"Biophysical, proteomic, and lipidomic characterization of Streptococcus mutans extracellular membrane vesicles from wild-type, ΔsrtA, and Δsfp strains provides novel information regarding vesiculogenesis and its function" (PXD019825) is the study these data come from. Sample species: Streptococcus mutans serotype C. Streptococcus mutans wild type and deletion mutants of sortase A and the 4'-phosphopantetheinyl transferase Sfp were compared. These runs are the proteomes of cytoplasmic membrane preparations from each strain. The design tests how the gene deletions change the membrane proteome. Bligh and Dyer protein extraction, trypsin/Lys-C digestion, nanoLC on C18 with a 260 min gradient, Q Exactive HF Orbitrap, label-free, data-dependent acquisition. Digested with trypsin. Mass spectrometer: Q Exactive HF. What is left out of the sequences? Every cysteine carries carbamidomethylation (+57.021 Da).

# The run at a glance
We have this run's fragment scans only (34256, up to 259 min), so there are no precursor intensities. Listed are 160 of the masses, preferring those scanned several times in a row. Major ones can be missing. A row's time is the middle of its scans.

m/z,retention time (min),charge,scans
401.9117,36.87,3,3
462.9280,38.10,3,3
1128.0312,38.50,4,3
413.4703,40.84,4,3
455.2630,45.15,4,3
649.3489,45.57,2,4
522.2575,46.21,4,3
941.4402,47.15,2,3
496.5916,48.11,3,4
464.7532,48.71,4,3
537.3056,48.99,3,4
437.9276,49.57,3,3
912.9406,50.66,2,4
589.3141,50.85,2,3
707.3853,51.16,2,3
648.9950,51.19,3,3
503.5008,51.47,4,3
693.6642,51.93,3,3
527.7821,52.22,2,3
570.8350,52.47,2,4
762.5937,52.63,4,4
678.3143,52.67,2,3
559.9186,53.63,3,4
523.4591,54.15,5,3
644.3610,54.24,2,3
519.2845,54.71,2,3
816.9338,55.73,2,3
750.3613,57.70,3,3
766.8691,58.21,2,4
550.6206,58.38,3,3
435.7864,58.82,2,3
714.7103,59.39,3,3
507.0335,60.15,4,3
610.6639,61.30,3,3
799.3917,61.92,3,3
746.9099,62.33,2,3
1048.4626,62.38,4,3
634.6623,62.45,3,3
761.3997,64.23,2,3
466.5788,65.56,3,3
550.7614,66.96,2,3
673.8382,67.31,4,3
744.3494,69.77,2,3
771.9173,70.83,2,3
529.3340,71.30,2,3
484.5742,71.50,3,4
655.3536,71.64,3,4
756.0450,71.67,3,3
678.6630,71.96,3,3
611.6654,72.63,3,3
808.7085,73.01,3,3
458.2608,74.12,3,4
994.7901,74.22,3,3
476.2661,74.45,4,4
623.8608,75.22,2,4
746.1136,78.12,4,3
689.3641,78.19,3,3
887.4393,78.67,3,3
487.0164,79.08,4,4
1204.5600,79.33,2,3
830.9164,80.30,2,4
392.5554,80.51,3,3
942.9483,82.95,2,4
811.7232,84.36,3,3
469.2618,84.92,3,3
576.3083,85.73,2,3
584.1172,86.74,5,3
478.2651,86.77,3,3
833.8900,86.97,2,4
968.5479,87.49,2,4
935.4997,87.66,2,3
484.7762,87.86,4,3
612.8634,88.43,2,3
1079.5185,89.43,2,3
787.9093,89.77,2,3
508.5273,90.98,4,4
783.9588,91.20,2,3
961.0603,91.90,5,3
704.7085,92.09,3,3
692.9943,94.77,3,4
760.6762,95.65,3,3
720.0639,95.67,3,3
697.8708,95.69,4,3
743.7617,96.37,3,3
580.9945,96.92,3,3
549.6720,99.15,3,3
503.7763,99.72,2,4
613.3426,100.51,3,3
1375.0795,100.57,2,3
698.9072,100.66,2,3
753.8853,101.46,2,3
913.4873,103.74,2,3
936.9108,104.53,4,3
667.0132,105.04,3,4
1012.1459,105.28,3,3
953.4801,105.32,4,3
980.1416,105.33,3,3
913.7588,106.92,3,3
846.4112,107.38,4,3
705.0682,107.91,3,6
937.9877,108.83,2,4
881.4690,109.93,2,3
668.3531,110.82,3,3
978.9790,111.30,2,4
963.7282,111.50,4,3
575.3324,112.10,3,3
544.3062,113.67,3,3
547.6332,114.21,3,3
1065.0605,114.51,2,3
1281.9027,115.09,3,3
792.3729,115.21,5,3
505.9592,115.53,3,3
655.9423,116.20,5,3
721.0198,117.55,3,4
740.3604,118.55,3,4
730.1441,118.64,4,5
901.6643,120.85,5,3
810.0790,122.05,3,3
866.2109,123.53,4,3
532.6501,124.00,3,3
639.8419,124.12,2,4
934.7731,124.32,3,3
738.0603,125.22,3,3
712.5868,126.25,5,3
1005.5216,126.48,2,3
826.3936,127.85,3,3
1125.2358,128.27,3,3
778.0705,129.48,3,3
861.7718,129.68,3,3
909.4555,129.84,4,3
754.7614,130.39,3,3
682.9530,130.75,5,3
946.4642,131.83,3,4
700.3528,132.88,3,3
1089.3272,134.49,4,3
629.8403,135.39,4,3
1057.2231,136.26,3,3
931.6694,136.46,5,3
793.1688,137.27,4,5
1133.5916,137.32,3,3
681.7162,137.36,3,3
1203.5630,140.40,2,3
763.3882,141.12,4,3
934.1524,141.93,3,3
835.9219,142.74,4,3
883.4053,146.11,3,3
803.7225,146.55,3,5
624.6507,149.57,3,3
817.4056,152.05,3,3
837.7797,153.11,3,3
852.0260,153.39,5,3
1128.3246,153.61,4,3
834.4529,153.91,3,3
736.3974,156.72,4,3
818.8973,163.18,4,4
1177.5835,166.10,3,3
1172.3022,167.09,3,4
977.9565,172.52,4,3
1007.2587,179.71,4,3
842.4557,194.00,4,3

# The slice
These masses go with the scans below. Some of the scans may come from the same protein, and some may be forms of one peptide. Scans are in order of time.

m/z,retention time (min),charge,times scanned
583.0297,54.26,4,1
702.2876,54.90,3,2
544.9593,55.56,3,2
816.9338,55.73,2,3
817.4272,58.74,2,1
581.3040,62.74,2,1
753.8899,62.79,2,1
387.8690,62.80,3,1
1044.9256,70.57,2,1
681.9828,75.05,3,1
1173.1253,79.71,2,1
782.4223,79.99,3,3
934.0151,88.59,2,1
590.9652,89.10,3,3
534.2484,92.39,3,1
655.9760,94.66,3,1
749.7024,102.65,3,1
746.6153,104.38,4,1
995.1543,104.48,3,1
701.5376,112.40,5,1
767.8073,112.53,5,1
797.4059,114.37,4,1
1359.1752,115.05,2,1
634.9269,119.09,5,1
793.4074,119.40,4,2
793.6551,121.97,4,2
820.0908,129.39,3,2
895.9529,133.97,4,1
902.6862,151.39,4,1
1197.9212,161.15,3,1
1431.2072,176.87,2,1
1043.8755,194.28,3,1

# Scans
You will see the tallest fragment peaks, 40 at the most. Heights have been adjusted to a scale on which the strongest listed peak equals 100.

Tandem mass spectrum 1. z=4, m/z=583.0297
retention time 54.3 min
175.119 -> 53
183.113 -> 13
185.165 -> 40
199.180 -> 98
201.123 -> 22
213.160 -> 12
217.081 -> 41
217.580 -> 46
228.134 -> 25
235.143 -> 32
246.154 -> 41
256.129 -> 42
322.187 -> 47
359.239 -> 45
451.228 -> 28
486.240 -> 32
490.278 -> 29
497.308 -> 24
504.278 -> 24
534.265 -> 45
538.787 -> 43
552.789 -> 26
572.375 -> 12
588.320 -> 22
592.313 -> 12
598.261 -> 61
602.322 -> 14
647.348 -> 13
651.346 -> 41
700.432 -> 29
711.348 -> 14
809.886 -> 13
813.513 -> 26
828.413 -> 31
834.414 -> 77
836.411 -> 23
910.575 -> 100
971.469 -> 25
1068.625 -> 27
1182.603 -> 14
Peak identities:
175.119  y1+
322.187  y2+
451.228  y3+
598.261  y4+
711.348  y5+
828.413  b7+
552.789  b9++
602.322  b10++
809.886  b14++
534.265  y4-CH4SO+
647.348  y5-CH4SO+
256.129  b4-NH3++
504.278  internal YIVQ
Peptide call: LREEGKDYIVQDGDIM[Oxidation]EFR
Estimated confidence: 0.90
Source protein: Ribosome-binding ATPase YchF (ychF, A0AAX1K1Y5)

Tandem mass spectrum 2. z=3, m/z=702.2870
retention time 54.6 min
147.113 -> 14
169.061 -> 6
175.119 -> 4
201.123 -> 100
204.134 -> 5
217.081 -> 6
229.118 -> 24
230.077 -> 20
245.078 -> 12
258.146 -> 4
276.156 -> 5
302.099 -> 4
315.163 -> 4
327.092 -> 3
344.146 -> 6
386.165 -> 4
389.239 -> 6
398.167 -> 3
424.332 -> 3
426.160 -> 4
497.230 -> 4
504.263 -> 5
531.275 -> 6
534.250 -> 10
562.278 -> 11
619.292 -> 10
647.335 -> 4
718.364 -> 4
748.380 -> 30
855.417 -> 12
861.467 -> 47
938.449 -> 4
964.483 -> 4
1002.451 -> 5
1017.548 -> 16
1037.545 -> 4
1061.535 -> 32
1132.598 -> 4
Peak identities:
147.113  y1+
276.156  y2+
389.239  y3+
504.263  y4+
619.292  y5+
718.364  y6+
855.417  y7+
1002.451  y8+
229.118  b2+
344.146  b3+
258.146  y2-H2O+
201.123  a2+
217.081  internal DE-CO
245.078  internal DE
302.099  internal DEG
Peptide call: DLDEGEDDDVM[Oxidation]HVDDLEK
Estimated confidence: 0.99
Source protein: DNA-directed RNA polymerase subunit beta (rpoB, Q8DS46)

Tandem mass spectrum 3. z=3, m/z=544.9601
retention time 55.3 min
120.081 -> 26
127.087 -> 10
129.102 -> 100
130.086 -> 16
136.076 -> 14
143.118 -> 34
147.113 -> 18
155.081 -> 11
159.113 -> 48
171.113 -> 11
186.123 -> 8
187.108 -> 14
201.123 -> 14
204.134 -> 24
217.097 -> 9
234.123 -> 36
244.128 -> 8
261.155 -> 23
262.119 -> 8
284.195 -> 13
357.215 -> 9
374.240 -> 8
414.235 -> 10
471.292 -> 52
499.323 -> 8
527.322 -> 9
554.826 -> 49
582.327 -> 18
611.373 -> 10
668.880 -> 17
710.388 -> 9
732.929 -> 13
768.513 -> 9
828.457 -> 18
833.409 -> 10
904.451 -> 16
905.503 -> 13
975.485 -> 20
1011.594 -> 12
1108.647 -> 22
Peak identities:
147.113  y1+
204.134  y2+
261.155  y3+
374.240  y4+
471.292  y5+
828.457  y8+
187.108  b2+
244.128  b3+
129.102  y1-H2O+
130.086  y1-NH3+
186.123  y2-H2O+
357.215  y4-NH3+
582.327  y6-NH3+
710.388  y7-NH3+
159.113  a2+
136.076  immonium Y
Peptide call: SVGPYSTITQQPLGGK
Estimated confidence: 0.99
Source protein: DNA-directed RNA polymerase subunit beta (rpoB, Q8DS46)
Looks chimeric with: GLKDLPNELRPVVGK/3 at m/z 545.66, with b2+ 171.113, b4+ 414.235, y5+ 499.323, b5+ 527.322, y7+ 768.513, y9+ 1011.594, y10+ 1108.647

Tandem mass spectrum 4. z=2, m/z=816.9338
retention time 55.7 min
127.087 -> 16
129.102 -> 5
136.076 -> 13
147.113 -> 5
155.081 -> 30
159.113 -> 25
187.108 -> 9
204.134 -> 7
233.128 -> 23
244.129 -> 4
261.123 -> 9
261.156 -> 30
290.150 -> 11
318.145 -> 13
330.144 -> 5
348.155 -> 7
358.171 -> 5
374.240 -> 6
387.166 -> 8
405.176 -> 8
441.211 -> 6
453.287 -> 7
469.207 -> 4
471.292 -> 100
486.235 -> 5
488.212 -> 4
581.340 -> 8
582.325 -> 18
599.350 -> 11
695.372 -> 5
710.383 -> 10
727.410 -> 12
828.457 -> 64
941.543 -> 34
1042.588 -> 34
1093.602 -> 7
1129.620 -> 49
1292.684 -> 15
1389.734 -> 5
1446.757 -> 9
The same neutral mass as scan 3, in a different charge state and at about the same time. The peaks in common include that scan's b2+, b3+, y1+, y2+, y3+, y4+, y5+ and y8+.
Peak identities:
147.113  y1+
204.134  y2+
261.156  y3+
374.240  y4+
471.292  y5+
599.350  y6+
727.410  y7+
828.457  y8+
941.543  y9+
1042.588  y10+
1129.620  y11+
1292.684  y12+
1389.734  y13+
695.372  y13++
1446.757  y14+
187.108  b2+
244.129  b3+
129.102  y1-H2O+
582.325  y6-NH3+
710.383  y7-NH3+
486.235  b5-H2O+
159.113  a2+
127.087  internal GP-CO
155.081  internal GP
233.128  internal PY-CO
261.123  internal PY
318.145  internal GPY
330.144  internal PYS-H2O
348.155  internal PYS
358.171  internal TQQ
405.176  internal GPYS
136.076  immonium Y
Peptide call: SVGPYSTITQQPLGGK
Estimated confidence: 0.99
Source protein: DNA-directed RNA polymerase subunit beta (rpoB, Q8DS46)

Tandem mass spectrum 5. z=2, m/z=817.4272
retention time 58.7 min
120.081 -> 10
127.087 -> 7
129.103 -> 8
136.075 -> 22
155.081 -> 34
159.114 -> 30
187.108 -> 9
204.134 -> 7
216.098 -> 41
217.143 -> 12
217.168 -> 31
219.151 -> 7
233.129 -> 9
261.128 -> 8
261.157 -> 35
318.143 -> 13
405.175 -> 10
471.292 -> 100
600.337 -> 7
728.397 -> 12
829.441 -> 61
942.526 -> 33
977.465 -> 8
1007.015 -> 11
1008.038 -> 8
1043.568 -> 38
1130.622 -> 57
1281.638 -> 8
Relative to scan 3, this peptide measures about 0.98 Da heavier. The peaks in common include that scan's b2+, y2+, y3+ and y5+. Shifted by that mass: scan 3's y8+ to 829.441.
Peak identities:
204.134  y2+
261.157  y3+
471.292  y5+
600.337  y6+
728.397  y7+
829.441  y8+
942.526  y9+
1043.568  y10+
1130.622  y11+
187.108  b2+
129.103  y1-H2O+
159.114  a2+
127.087  internal GP-CO
155.081  internal GP
318.143  internal GPY
405.175  internal GPYS
136.075  immonium Y
Peptide call: SVGPYSTITQQ[Deamidated]PLGGK
Estimated confidence: 0.90
Could also be: SVGPYSTITQ[Deamidated]QPLGGK 0.05
Source protein: DNA-directed RNA polymerase subunit beta (rpoB, Q8DS46)

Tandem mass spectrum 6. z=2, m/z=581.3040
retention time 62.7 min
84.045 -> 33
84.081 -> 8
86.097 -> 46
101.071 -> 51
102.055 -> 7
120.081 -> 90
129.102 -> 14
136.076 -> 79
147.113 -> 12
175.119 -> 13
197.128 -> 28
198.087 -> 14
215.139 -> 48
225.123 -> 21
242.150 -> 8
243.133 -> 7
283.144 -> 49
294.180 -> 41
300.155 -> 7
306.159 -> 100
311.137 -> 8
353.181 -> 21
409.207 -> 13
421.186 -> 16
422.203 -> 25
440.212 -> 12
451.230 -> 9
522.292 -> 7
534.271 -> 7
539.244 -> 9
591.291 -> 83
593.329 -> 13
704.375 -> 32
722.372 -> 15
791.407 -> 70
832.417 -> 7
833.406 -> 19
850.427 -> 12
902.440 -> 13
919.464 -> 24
Peak identities:
175.119  y1+
306.159  y2+
421.186  y3+
534.271  y4+
591.291  y5+
704.375  y6+
791.407  y7+
919.464  y8+
243.133  b2+
902.440  y8-NH3+
451.230  y8-H2O++
225.123  b2-H2O+
353.181  b3-H2O+
440.212  b4-H2O+
102.055  a1+
215.139  a2+
242.150  internal LQ
84.045  immonium E-H2O
86.097  immonium L/I
101.071  immonium Q
Peptide call: ELQSLGLDMR
Estimated confidence: 0.90
Source protein: DNA-directed RNA polymerase subunit beta (rpoB, Q8DS46)
Looks chimeric with: FYQEALDFK/2 at m/z 580.78, with y1+ 147.113, y2+ 294.180, b2+ 311.137, y3+ 409.207, y4+ 522.292, y5+ 593.329, y6+ 722.372, y7+ 850.427

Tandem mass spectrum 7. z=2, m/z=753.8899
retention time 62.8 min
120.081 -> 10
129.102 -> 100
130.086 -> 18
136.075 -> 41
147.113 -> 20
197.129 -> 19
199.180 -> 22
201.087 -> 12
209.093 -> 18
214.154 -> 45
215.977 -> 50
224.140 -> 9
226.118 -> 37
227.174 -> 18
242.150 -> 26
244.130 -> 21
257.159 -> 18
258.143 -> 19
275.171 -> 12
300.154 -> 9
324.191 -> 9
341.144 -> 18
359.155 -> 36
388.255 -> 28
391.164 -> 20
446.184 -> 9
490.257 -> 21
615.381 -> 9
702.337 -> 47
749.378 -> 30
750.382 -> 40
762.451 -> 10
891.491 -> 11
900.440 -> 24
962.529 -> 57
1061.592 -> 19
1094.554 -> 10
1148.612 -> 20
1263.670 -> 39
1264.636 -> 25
Peak identities:
147.113  y1+
275.171  y2+
388.255  y3+
615.381  y5+
762.451  y6+
891.491  y7+
962.529  y8+
1061.592  y9+
1263.670  y11+
244.130  b2+
359.155  b3+
446.184  b4+
129.102  y1-H2O+
130.086  y1-NH3+
257.159  y2-H2O+
258.143  y2-NH3+
226.118  b2-H2O+
341.144  b3-H2O+
300.154  internal VAE
120.081  immonium F
Peptide call: DKDSVAEFNILQK
Estimated confidence: 0.99
Source protein: Ribosome-binding ATPase YchF (ychF, A0AAX1K1Y5)

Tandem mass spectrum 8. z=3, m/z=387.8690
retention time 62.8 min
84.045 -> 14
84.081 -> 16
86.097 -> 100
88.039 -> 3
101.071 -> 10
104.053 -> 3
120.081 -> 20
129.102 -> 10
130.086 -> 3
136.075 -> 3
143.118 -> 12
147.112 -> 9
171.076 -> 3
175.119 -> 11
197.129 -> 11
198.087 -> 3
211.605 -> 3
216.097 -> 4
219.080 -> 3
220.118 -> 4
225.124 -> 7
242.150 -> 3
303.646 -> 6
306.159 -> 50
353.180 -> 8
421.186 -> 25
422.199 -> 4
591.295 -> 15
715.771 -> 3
Same neutral mass as scan 6, in a different charge state and at about the same time. Recurring here: scan 6's y1+, y2+, y3+ and y5+.
Peak identities:
175.119  y1+
306.159  y2+
421.186  y3+
591.295  y5+
225.124  b2-H2O+
353.180  b3-H2O+
198.087  internal QS-H2O
216.097  internal QS
242.150  internal LQ
84.045  immonium E-H2O
86.097  immonium L/I
88.039  immonium D
101.071  immonium Q
104.053  immonium M
Peptide call: ELQSLGLDMR
Estimated confidence: 0.90
Source protein: DNA-directed RNA polymerase subunit beta (rpoB, Q8DS46)

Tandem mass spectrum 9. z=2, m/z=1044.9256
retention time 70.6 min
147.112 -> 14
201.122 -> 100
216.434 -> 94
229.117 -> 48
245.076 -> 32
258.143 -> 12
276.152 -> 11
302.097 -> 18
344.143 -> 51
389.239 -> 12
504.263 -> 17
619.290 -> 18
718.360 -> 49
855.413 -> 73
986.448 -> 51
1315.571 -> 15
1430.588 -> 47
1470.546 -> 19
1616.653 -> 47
Relative to scan 2, the neutral mass is about 16.00 Da lighter. Shared peaks include that scan's b3+, y1+, y2+, y3+, y4+, y5+, y6+ and y7+. Moved by the same mass: that scan's y8+ to 986.448.
Peak identities:
147.112  y1+
276.152  y2+
389.239  y3+
504.263  y4+
619.290  y5+
718.360  y6+
855.413  y7+
986.448  y8+
1315.571  y11+
1430.588  y12+
1616.653  y14+
229.117  b2+
344.143  b3+
1470.546  b13+
258.143  y2-H2O+
201.122  a2+
245.076  internal DE
302.097  internal DEG
Peptide call: DLDEGEDDDVMHVDDLEK
Estimated confidence: 0.90
Source protein: DNA-directed RNA polymerase subunit beta (rpoB, Q8DS46)

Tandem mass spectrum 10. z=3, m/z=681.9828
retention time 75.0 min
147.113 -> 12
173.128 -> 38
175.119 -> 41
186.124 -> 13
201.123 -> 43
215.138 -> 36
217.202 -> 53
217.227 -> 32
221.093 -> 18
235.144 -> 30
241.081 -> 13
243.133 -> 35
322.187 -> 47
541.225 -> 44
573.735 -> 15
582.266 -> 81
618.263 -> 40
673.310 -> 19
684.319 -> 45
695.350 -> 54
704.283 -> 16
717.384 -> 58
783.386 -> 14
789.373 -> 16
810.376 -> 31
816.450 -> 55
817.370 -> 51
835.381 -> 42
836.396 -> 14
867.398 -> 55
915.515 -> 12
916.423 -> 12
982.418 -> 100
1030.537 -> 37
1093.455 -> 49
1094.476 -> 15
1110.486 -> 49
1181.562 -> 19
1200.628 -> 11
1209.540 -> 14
Peak identities:
175.119  y1+
322.187  y2+
582.266  y4+
695.350  y5+
810.376  y6+
867.398  y7+
982.418  y8+
1110.486  y9+
1209.540  y10+
835.381  b7+
1093.455  y9-NH3+
241.081  b2-H2O+
541.225  b5-H2O+
704.283  b6-H2O+
817.370  b7-H2O+
916.423  b8-H2O+
186.124  internal GK
Peptide call: EEGKDYIVQDGDIMEFR
Estimated confidence: 0.99
Source protein: Ribosome-binding ATPase YchF (ychF, A0AAX1K1Y5)

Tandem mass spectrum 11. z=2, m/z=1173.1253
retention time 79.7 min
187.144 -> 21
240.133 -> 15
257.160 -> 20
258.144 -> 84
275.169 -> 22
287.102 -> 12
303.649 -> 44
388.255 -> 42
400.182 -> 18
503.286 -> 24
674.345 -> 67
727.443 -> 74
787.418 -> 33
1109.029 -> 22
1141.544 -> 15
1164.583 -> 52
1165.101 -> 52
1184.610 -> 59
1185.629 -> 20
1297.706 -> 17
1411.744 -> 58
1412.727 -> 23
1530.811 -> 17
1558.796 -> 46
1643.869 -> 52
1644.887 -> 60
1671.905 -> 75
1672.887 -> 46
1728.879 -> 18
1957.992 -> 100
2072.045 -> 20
Peak identities:
275.169  y2+
388.255  y3+
503.286  y4+
674.345  y6+
787.418  y7+
727.443  b7+
1184.610  b12+
1297.706  b13+
1411.744  b14+
1558.796  b15+
1671.905  b16+
1957.992  b19+
257.160  y2-H2O+
258.144  y2-NH3+
187.144  a2+
400.182  internal LGND
Peptide call: TISGLVRPSSGEINFLGNDIQK
Estimated confidence: 0.90
Source protein: Branched chain amino acid ABC transporter, ATP-binding protein (livF, Q8DSU4)

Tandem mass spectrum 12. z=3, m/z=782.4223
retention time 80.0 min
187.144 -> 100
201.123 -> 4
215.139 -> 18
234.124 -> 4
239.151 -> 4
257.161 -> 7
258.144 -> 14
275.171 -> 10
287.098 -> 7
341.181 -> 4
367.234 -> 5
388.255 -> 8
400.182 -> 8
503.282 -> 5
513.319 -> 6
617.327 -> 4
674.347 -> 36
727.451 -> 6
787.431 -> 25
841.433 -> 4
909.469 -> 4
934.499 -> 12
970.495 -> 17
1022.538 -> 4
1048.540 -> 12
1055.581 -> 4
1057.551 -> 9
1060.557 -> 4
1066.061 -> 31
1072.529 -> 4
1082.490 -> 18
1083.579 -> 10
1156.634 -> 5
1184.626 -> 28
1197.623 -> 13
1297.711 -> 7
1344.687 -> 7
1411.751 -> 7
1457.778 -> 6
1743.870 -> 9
Same neutral mass as scan 11, in a different charge state and at about the same time. Shared peaks include that scan's b12+, b13+, b14+, y2+, y3+, y4+, y6+ and y7+.
Peak identities:
275.171  y2+
388.255  y3+
503.282  y4+
617.327  y5+
674.347  y6+
787.431  y7+
934.499  y8+
1048.540  y9+
1022.538  y19++
1066.061  y20++
215.139  b2+
727.451  b7+
1055.581  b11+
1184.626  b12+
1297.711  b13+
1411.751  b14+
257.161  y2-H2O+
258.144  y2-NH3+
1057.551  y20-NH3++
341.181  b4-H2O+
970.495  b19-H2O++
187.144  a2+
1156.634  a12+
201.123  internal IS
287.098  internal GND
400.182  internal LGND
Peptide call: TISGLVRPSSGEINFLGNDIQK
Estimated confidence: 0.99
Source protein: Branched chain amino acid ABC transporter, ATP-binding protein (livF, Q8DSU4)

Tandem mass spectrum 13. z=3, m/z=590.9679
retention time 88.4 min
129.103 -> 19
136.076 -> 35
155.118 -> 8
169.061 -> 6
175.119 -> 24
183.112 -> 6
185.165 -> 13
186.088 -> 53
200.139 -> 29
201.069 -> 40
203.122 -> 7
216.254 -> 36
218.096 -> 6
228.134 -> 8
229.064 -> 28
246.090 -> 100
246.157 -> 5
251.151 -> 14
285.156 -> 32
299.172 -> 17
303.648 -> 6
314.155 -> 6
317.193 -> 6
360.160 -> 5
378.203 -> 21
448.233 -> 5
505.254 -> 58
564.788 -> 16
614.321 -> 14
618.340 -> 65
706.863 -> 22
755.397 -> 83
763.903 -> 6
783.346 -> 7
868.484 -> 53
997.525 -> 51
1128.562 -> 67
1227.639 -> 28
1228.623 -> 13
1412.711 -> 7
Peak identities:
175.119  y1+
246.157  y2+
317.193  y3+
448.233  y4+
505.254  y5+
618.340  y6+
755.397  y7+
378.203  y7++
868.484  y8+
997.525  y9+
1128.562  y10+
564.788  y10++
1227.639  y11+
614.321  y11++
1412.711  y13+
706.863  y13++
246.090  b2+
229.064  b2-NH3+
218.096  a2+
186.088  internal GQ
200.139  internal NI-CO
228.134  internal NI
251.151  internal LH
285.156  internal NIG
299.172  internal IGQ
360.160  internal VME
Peptide call: MNIGQVMELHLGMAAR
Estimated confidence: 0.99
Source protein: DNA-directed RNA polymerase subunit beta (rpoB, Q8DS46)

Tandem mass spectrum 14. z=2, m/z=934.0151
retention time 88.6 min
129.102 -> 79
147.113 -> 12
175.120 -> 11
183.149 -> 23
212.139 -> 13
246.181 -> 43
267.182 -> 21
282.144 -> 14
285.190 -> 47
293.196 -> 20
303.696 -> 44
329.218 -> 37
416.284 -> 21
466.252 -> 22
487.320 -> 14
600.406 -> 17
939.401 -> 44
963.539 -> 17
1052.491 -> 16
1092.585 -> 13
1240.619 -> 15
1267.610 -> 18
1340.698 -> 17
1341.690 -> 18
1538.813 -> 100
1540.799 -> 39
Peak identities:
147.113  y1+
246.181  y2+
416.284  y4+
487.320  y5+
600.406  y6+
963.539  y9+
1092.585  y10+
1340.698  y12+
1538.813  y14+
329.218  b3+
1267.610  b11+
129.102  y1-H2O+
212.139  b2-H2O+
1341.690  y12+ isotope
Peptide call: KTVPTTFEFTDIAGIVK
Estimated confidence: 0.99
Source protein: Ribosome-binding ATPase YchF (ychF, A0AAX1K1Y5)

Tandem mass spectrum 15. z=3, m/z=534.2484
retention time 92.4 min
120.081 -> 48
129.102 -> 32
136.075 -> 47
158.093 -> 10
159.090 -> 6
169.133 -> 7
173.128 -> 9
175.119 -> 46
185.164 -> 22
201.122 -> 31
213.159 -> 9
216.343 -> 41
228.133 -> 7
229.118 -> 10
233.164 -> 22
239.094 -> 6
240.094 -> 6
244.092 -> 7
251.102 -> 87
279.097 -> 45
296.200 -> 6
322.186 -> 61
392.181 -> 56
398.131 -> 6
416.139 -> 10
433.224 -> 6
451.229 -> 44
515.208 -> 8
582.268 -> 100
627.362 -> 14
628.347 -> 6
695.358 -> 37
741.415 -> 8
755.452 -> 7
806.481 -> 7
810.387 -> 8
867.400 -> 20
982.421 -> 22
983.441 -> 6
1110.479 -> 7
Compared with scan 10, this peptide measures about 443.20 Da lighter. Shared peaks include that scan's y1+, y2+, y4+, y5+, y6+, y7+, y8+ and y9+. Shifted by that mass: scan 10's b7+ to 392.181 (b3+ here).
Peak identities:
175.119  y1+
322.186  y2+
451.229  y3+
582.268  y4+
695.358  y5+
810.387  y6+
867.400  y7+
982.421  y8+
1110.479  y9+
279.097  b2+
392.181  b3+
158.093  y1-NH3+
433.224  y3-H2O+
251.102  a2+
185.164  internal IV-CO
201.122  internal DI-CO
213.159  internal IV
228.133  internal VQ
229.118  internal DI
244.092  internal QD
416.139  internal QDGD
120.081  immonium F
136.075  immonium Y
Peptide call: DYIVQDGDIMEFR
Estimated confidence: 0.99
Source protein: Ribosome-binding ATPase YchF (ychF, A0AAX1K1Y5)

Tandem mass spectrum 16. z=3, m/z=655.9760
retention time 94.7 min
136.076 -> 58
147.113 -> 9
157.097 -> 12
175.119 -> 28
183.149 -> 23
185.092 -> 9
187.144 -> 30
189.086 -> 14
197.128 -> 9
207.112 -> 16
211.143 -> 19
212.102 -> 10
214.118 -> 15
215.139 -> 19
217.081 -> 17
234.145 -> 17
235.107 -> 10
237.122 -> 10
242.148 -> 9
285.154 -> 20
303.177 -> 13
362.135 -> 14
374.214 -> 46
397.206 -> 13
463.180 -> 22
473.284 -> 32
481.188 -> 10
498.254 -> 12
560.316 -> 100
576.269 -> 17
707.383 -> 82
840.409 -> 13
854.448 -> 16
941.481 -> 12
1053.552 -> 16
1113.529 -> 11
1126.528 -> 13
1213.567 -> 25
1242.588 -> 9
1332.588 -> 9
Peak identities: no assignments
Peptide call: no reliable match

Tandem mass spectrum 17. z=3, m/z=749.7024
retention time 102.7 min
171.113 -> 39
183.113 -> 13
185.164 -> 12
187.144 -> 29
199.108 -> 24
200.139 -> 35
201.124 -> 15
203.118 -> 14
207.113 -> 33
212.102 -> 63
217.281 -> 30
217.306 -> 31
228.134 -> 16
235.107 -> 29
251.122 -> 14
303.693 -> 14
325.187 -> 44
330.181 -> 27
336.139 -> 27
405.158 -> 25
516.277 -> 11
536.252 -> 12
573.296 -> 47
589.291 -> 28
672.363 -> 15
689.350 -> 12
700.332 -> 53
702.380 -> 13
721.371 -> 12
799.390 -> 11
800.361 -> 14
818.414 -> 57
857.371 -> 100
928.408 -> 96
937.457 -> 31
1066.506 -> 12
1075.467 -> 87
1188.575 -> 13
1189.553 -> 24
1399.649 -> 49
Peak identities:
800.361  y7+
857.371  y8+
928.408  y9+
1075.467  y10+
1188.575  y11+
1399.649  y13+
700.332  y13++
799.390  y15++
201.124  b2+
536.252  b5+
183.113  b2-H2O+
330.181  b3-H2O+
325.187  internal PNL
336.139  internal FMG
Peptide call: ISFMGLPTPNLFAGGENMHGR via the M+1 peak
Estimated confidence: 0.90
Source protein: Peptidase T (pepT, Q8CWX9)

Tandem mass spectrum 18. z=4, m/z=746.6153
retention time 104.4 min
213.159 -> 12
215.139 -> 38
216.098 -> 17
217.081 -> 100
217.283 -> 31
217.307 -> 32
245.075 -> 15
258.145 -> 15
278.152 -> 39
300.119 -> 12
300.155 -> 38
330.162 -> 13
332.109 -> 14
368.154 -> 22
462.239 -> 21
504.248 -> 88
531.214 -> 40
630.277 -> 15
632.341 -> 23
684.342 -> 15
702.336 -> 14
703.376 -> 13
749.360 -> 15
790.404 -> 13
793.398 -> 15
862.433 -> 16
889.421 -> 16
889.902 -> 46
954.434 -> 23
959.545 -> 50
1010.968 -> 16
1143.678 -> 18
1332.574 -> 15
Peak identities:
278.152  y2+
504.248  y4+
632.341  y5+
959.545  y8+
1143.678  y10+
332.109  b3+
300.155  internal TTP
Peptide call: SDESSETTPTTQSQVDFALTILKPEMK
Estimated confidence: 0.60
Could also be: other 0.40
Source protein: Peptidase T (pepT, Q8CWX9), if the peptide is right

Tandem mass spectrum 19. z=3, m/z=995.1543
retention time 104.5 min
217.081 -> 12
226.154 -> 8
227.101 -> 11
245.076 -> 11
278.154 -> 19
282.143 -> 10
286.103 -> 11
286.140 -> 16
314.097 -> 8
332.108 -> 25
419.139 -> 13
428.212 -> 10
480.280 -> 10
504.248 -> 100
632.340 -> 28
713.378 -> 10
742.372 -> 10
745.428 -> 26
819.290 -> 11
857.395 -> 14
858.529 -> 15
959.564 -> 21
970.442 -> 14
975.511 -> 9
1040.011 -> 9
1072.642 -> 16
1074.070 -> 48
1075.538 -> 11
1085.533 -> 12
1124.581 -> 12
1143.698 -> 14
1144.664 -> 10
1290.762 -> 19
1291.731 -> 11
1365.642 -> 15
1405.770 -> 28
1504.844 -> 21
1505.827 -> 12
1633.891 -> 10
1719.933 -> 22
Peak identities:
278.154  y2+
504.248  y4+
632.340  y5+
745.428  y6+
959.564  y8+
480.280  y8++
1072.642  y9+
1143.698  y10+
1290.762  y11+
1405.770  y12+
1504.844  y13+
1719.933  y15+
1074.070  y19++
1124.581  y20++
332.108  b3+
419.139  b4+
314.097  b3-H2O+
819.290  b8-H2O+
217.081  internal ES
226.154  internal KP
227.101  internal PE
245.076  internal DE
428.212  internal PTTQ
Peptide call: SDESSETTPTTQSQVDFALTILKPEMK
Estimated confidence: 0.99
Source protein: Peptidase T (pepT, Q8CWX9)

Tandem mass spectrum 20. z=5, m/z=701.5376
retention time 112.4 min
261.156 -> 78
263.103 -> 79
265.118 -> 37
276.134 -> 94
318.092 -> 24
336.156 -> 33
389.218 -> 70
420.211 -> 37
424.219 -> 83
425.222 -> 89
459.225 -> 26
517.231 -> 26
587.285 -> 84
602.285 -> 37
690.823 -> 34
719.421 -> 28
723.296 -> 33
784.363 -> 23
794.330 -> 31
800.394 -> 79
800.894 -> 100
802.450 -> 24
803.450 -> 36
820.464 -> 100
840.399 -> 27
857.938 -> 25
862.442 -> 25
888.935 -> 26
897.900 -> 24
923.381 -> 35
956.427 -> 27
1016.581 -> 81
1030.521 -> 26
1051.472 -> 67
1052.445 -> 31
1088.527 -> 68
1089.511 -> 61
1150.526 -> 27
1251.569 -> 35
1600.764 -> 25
Peak identities:
420.211  y4+
723.296  y7+
794.330  y8+
923.381  y9+
1051.472  y10+
1150.526  y11+
1251.569  y12+
690.823  y13++
840.399  y15++
897.900  y16++
719.421  b7+
820.464  b8+
1016.581  b10+
517.231  y5-H2O+
802.450  b8-H2O+
803.450  b8-NH3+
318.092  internal SDD
459.225  internal PVFD
587.285  internal PVFDGA
Peptide call: NLGIHIATPVFDGATSDDLWETVKEAGMDSDAK
Estimated confidence: 0.90
Source protein: DNA-directed RNA polymerase subunit beta (rpoB, Q8DS46)

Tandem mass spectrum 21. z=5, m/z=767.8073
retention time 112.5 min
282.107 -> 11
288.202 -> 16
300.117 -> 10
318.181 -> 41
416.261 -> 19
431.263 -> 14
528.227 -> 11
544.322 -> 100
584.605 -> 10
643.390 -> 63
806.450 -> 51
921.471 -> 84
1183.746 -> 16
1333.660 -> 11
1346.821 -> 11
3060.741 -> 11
Peak identities:
288.202  y2+
416.261  y3+
544.322  y4+
643.390  y5+
806.450  y6+
921.471  y7+
1333.660  y11+
318.181  b3+
431.263  b4+
1183.746  b11+
1346.821  b12+
282.107  internal PDS-H2O
300.117  internal PDS
528.227  internal PDSID
Peptide call: GLFLLTTKPVLYVANVDEDKVADPDSIDYVQQIR
Estimated confidence: 0.90
Source protein: Ribosome-binding ATPase YchF (ychF, A0AAX1K1Y5)

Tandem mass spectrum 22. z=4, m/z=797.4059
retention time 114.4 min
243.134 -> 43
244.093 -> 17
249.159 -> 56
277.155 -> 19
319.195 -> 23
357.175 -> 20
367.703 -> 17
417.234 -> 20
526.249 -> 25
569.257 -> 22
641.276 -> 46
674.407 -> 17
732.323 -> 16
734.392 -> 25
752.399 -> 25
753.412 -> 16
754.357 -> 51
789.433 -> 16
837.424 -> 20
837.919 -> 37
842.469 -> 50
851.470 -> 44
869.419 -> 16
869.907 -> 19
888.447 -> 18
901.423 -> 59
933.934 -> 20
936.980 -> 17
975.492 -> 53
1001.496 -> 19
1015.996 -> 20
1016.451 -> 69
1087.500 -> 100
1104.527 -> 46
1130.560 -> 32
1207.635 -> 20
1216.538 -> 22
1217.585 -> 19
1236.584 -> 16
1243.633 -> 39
Peak identities:
1001.496  y8+
869.419  y15++
933.934  y16++
752.399  b7+
851.470  b8+
1207.635  b11+
357.175  y6-H2O++
734.392  b7-H2O+
367.703  b7-H2O++
417.234  b8-H2O++
Peptide call: HVFPGLTVLENLEM[Oxidation]GAFLSNNREENLAR
Estimated confidence: 0.60
Could also be: other 0.40
Source protein: Branched chain amino acid ABC transporter, ATP-binding protein (livF, Q8DSU4), if the peptide is right
Looks chimeric with: YIYEYSLDQEADFLDSYEK/3 at m/z 797.68, with y4+ 526.249, b4+ 569.257, y5+ 641.276, y6+ 754.357, y7+ 901.423, y8+ 1016.451

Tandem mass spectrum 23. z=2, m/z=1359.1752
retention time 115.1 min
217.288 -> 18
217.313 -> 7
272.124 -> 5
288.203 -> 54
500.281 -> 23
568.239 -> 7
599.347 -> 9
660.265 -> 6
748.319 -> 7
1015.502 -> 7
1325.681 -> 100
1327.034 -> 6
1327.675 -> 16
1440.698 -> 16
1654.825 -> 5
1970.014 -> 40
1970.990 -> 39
Peak identities:
288.203  y2+
500.281  y4+
599.347  y5+
1015.502  y9+
1325.681  y12+
1440.698  y13+
1654.825  y15+
1970.014  y18+
748.319  b8+
568.239  b7-NH3+
272.124  internal AEA
Peptide call: AGAEAANYPFATIDPNVGMVEVPDIR
Estimated confidence: 0.90
Source protein: a variant or close relative of Ribosome-binding ATPase YchF (ychF, A0AAX1K1Y5)

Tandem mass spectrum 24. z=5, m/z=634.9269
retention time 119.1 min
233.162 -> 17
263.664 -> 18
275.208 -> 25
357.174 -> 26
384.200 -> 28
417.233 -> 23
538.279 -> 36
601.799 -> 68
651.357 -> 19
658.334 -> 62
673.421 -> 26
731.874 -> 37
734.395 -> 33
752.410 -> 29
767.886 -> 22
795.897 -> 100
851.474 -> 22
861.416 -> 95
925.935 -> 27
Peak identities:
601.799  y10++
658.334  y11++
731.874  y12++
795.897  y14++
861.416  y15++
925.935  y16++
384.200  b3+
538.279  b5+
651.357  b6+
752.410  b7+
851.474  b8+
357.174  y6-H2O++
734.395  b7-H2O+
417.233  b8-H2O++
Peptide call: HVFPGLTVLENLEMGAFLSNNREENLAR
Estimated confidence: 0.90
Source protein: Branched chain amino acid ABC transporter, ATP-binding protein (livF, Q8DSU4)

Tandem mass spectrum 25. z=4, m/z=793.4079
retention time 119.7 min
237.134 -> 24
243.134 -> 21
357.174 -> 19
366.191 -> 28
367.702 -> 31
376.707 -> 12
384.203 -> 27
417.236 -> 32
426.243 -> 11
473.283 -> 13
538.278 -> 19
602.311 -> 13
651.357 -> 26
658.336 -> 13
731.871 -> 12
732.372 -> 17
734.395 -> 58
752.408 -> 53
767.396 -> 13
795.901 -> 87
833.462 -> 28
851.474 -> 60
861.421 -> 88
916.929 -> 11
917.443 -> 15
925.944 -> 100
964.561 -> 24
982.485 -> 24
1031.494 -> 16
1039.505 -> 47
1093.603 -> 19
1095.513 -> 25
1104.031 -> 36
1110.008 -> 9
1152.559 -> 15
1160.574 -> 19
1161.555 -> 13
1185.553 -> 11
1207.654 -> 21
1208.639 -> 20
The same neutral mass as scan 24, at another charge. Recurring here: scan 24's b6+, b7+, b8+, y11++, y12++, y14++, y15++ and y16++.
Peak identities:
473.283  y4+
366.191  y6++
658.336  y11++
731.871  y12++
767.396  y13++
795.901  y14++
861.421  y15++
925.944  y16++
982.485  y17++
1039.505  y18++
1104.031  y19++
1160.574  y20++
237.134  b2+
384.203  b3+
538.278  b5+
651.357  b6+
752.408  b7+
376.707  b7++
851.474  b8+
426.243  b8++
964.561  b9+
1093.603  b10+
1207.654  b11+
1185.553  y10-NH3+
916.929  y16-H2O++
917.443  y16-NH3++
1095.513  y19-NH3++
734.395  b7-H2O+
367.702  b7-H2O++
833.462  b8-H2O+
417.236  b8-H2O++
243.134  internal LE
357.174  internal LEN
732.372  y12++ isotope
Peptide call: HVFPGLTVLENLEMGAFLSNNREENLAR
Estimated confidence: 0.99
Source protein: Branched chain amino acid ABC transporter, ATP-binding protein (livF, Q8DSU4)

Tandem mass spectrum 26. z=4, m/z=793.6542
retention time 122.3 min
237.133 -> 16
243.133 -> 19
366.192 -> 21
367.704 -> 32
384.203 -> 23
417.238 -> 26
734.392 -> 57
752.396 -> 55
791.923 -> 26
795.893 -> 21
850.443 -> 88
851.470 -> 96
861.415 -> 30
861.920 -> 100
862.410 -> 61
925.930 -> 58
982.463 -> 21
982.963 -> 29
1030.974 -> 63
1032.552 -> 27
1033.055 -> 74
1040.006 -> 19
Peak identities:
366.192  y6++
795.893  y14++
861.415  y15++
925.930  y16++
982.463  y17++
1040.006  y18++
237.133  b2+
384.203  b3+
752.396  b7+
851.470  b8+
1030.974  y18-H2O++
734.392  b7-H2O+
367.704  b7-H2O++
417.238  b8-H2O++
243.133  internal LE
982.963  y17++ isotope
Peptide call: HVFPGLTVLEN[Deamidated]LEMGAFLSNNREENLAR
Estimated confidence: 0.25
Could also be: HVFPGLTVLENLEMGAFLSNNREENLAR via the M+1 peak 0.05; other 0.70
Source protein: Branched chain amino acid ABC transporter, ATP-binding protein (livF, Q8DSU4), if the peptide is right

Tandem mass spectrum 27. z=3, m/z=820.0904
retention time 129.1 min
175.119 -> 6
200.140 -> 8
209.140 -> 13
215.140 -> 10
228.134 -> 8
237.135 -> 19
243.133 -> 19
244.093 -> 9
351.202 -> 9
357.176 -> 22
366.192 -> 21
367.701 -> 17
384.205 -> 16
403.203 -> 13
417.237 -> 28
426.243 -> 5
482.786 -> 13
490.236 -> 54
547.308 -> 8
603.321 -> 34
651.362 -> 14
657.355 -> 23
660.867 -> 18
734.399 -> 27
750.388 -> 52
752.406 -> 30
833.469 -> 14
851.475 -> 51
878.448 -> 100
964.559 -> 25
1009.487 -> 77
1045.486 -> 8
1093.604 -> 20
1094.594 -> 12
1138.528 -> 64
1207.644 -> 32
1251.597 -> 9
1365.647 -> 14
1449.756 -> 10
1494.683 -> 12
Relative to scan 24, the neutral mass is about 712.35 Da lighter. Shared peaks include that scan's b3+, b6+, b7+ and b8+.
Peak identities:
175.119  y1+
403.203  y3+
490.236  y4+
603.321  y5+
750.388  y6+
878.448  y8+
1009.487  y9+
1138.528  y10+
1365.647  y12+
1494.683  y13+
237.135  b2+
384.205  b3+
651.362  b6+
752.406  b7+
851.475  b8+
426.243  b8++
964.559  b9+
482.786  b9++
1093.604  b10+
547.308  b10++
1207.644  b11+
660.867  b12++
1449.756  b13+
366.192  b3-H2O+
734.399  b7-H2O+
367.701  b7-H2O++
833.469  b8-H2O+
417.237  b8-H2O++
209.140  a2+
200.140  internal NL-CO
215.140  internal LT
228.134  internal NL
243.133  internal LE
244.093  internal EN
357.176  internal LEN
Peptide call: HVFPGLTVLENLEMGAFLSNNR
Estimated confidence: 0.99
Source protein: Branched chain amino acid ABC transporter, ATP-binding protein (livF, Q8DSU4)

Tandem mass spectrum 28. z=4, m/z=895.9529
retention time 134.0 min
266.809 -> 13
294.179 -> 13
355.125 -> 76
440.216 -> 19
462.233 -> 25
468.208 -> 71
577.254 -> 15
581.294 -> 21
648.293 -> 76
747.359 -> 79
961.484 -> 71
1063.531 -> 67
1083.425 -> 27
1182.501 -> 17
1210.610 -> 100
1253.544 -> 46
Peak identities: no assignments
Peptide call: unidentified

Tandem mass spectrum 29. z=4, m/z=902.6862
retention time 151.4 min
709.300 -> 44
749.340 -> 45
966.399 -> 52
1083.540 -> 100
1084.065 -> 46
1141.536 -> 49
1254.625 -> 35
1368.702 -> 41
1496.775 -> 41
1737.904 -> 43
Peak identities:
749.340  y7+
1141.536  y10+
1254.625  y11+
1496.775  y13+
1737.904  y15+
1083.540  y20++
709.300  b6+
966.399  b8+
Peptide call: FGEM[Oxidation]EVWALEAYGASNVLQEILTYKSDDVTGR
Estimated confidence: 0.90
Source protein: DNA-directed RNA polymerase subunit beta (rpoB, Q8DS46)

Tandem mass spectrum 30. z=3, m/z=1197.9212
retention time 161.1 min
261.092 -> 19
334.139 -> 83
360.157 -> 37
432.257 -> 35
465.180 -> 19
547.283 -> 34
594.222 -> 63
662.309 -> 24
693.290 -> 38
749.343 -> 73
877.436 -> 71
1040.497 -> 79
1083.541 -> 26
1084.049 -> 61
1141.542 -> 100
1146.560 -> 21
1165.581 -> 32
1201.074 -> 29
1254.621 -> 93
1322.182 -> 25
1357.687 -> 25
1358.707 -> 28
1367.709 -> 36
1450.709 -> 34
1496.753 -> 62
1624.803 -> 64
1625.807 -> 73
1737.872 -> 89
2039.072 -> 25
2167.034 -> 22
Relative to scan 29, the neutral mass is about 15.97 Da lighter. Shared peaks include that scan's y7+, y10+, y11+, y13+ and y20++.
Peak identities:
432.257  y4+
547.283  y5+
662.309  y6+
749.343  y7+
877.436  y8+
1040.497  y9+
1141.542  y10+
1254.621  y11+
1367.709  y12+
1496.753  y13+
1624.803  y14+
1083.541  y20++
334.139  b3+
465.180  b4+
594.222  b5+
693.290  b6+
261.092  internal EM
360.157  internal MEV
1084.049  y20++ isotope
1625.807  y14+ isotope
Peptide call: FGEMEVWALEAYGASNVLQEILTYKSDDVTGR
Estimated confidence: 0.99
Source protein: DNA-directed RNA polymerase subunit beta (rpoB, Q8DS46)

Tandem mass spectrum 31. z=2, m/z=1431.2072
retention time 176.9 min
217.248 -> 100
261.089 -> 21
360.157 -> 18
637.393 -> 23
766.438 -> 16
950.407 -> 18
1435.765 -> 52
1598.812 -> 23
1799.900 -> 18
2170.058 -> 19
Peak identities:
637.393  y5+
766.438  y6+
1435.765  y13+
1598.812  y14+
950.407  b8+
261.089  internal EM
360.157  internal MEV
Peptide call: FGEMEVWALEAYGASNVLQEILTYK
Estimated confidence: 0.60
Could also be: other 0.40
Source protein: DNA-directed RNA polymerase subunit beta (rpoB, Q8DS46), if the peptide is right

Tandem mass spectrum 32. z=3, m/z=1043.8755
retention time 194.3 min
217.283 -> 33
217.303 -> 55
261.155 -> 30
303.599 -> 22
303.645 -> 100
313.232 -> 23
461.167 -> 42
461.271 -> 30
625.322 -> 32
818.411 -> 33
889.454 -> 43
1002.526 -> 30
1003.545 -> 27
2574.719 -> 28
Peak identities:
261.155  y2+
461.271  y4+
818.411  y7+
889.454  y8+
461.167  b4-H2O+
Peptide call: ESDFVDPIADIETINLELILADLESINK
Estimated confidence: 0.60
Could also be: other 0.40
Source protein: Ribosome-binding ATPase YchF (ychF, A0AAX1K1Y5), if the peptide is right

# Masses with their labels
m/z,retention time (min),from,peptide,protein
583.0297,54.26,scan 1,LREEGKDYIVQDGDIM[Oxidation]EFR,ychF
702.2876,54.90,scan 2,DLDEGEDDDVM[Oxidation]HVDDLEK,rpoB
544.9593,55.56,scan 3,SVGPYSTITQQPLGGK,rpoB
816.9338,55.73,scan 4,SVGPYSTITQQPLGGK,rpoB
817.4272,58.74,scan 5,SVGPYSTITQQ[Deamidated]PLGGK (site uncertain),rpoB
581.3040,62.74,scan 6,ELQSLGLDMR,rpoB
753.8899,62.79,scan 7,DKDSVAEFNILQK,ychF
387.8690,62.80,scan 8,ELQSLGLDMR,rpoB
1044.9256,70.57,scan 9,DLDEGEDDDVMHVDDLEK,rpoB
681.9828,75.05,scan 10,EEGKDYIVQDGDIMEFR,ychF
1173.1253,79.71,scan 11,TISGLVRPSSGEINFLGNDIQK,livF
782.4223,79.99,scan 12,TISGLVRPSSGEINFLGNDIQK,livF
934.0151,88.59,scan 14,KTVPTTFEFTDIAGIVK,ychF
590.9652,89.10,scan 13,MNIGQVMELHLGMAAR,rpoB
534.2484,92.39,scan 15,DYIVQDGDIMEFR,ychF
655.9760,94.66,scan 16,unknown,-
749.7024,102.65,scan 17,ISFMGLPTPNLFAGGENMHGR via the M+1 peak,pepT
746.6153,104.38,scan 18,SDESSETTPTTQSQVDFALTILKPEMK (uncertain),"pepT, if the peptide is right"
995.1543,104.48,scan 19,SDESSETTPTTQSQVDFALTILKPEMK,pepT
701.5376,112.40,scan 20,NLGIHIATPVFDGATSDDLWETVKEAGMDSDAK,rpoB
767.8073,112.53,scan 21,GLFLLTTKPVLYVANVDEDKVADPDSIDYVQQIR,ychF
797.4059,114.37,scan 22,HVFPGLTVLENLEM[Oxidation]GAFLSNNREENLAR (uncertain),"livF, if the peptide is right"
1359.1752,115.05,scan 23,AGAEAANYPFATIDPNVGMVEVPDIR,a variant or close relative of ychF
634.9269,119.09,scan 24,HVFPGLTVLENLEMGAFLSNNREENLAR,livF
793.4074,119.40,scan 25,HVFPGLTVLENLEMGAFLSNNREENLAR,livF
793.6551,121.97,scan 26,HVFPGLTVLEN[Deamidated]LEMGAFLSNNREENLAR (only a guess),"livF, if the peptide is right"
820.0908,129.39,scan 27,HVFPGLTVLENLEMGAFLSNNR,livF
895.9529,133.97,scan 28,unknown,-
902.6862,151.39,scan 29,FGEM[Oxidation]EVWALEAYGASNVLQEILTYKSDDVTGR,rpoB
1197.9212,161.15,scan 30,FGEMEVWALEAYGASNVLQEILTYKSDDVTGR,rpoB
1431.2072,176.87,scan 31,FGEMEVWALEAYGASNVLQEILTYK (uncertain),"rpoB, if the peptide is right"
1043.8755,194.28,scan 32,ESDFVDPIADIETINLELILADLESINK (uncertain),"ychF, if the peptide is right"

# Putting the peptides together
- Scans 1, 7, 10, 14, 15, 21 and 23: 7 peptides of Ribosome-binding ATPase YchF (ychF, A0AAX1K1Y5) or of its close relatives. Scan 32 may belong here too.
- Scans 2, 3, 4, 5, 6, 8, 9, 13, 20, 29 and 30: 6 peptides of DNA-directed RNA polymerase subunit beta (rpoB, Q8DS46). These scans cover residues 962-1010, 1048-1063, 1071-1102, 1130-1139 and 1152-1169 of its 1187 residues. Scan 31 may belong here too.
- Scans 11, 12, 24, 25 and 27: 3 peptides of Branched chain amino acid ABC transporter, ATP-binding protein (livF, Q8DSU4). These scans cover residues 48-69 and 88-115 of its 236 residues. Scans 22 and 26 may belong here too.
- Scans 17 and 19: 2 peptides of Peptidase T (pepT, Q8CWX9). These scans cover residues 20-46 and 362-382 of its 406 residues. Scan 18 may belong here too.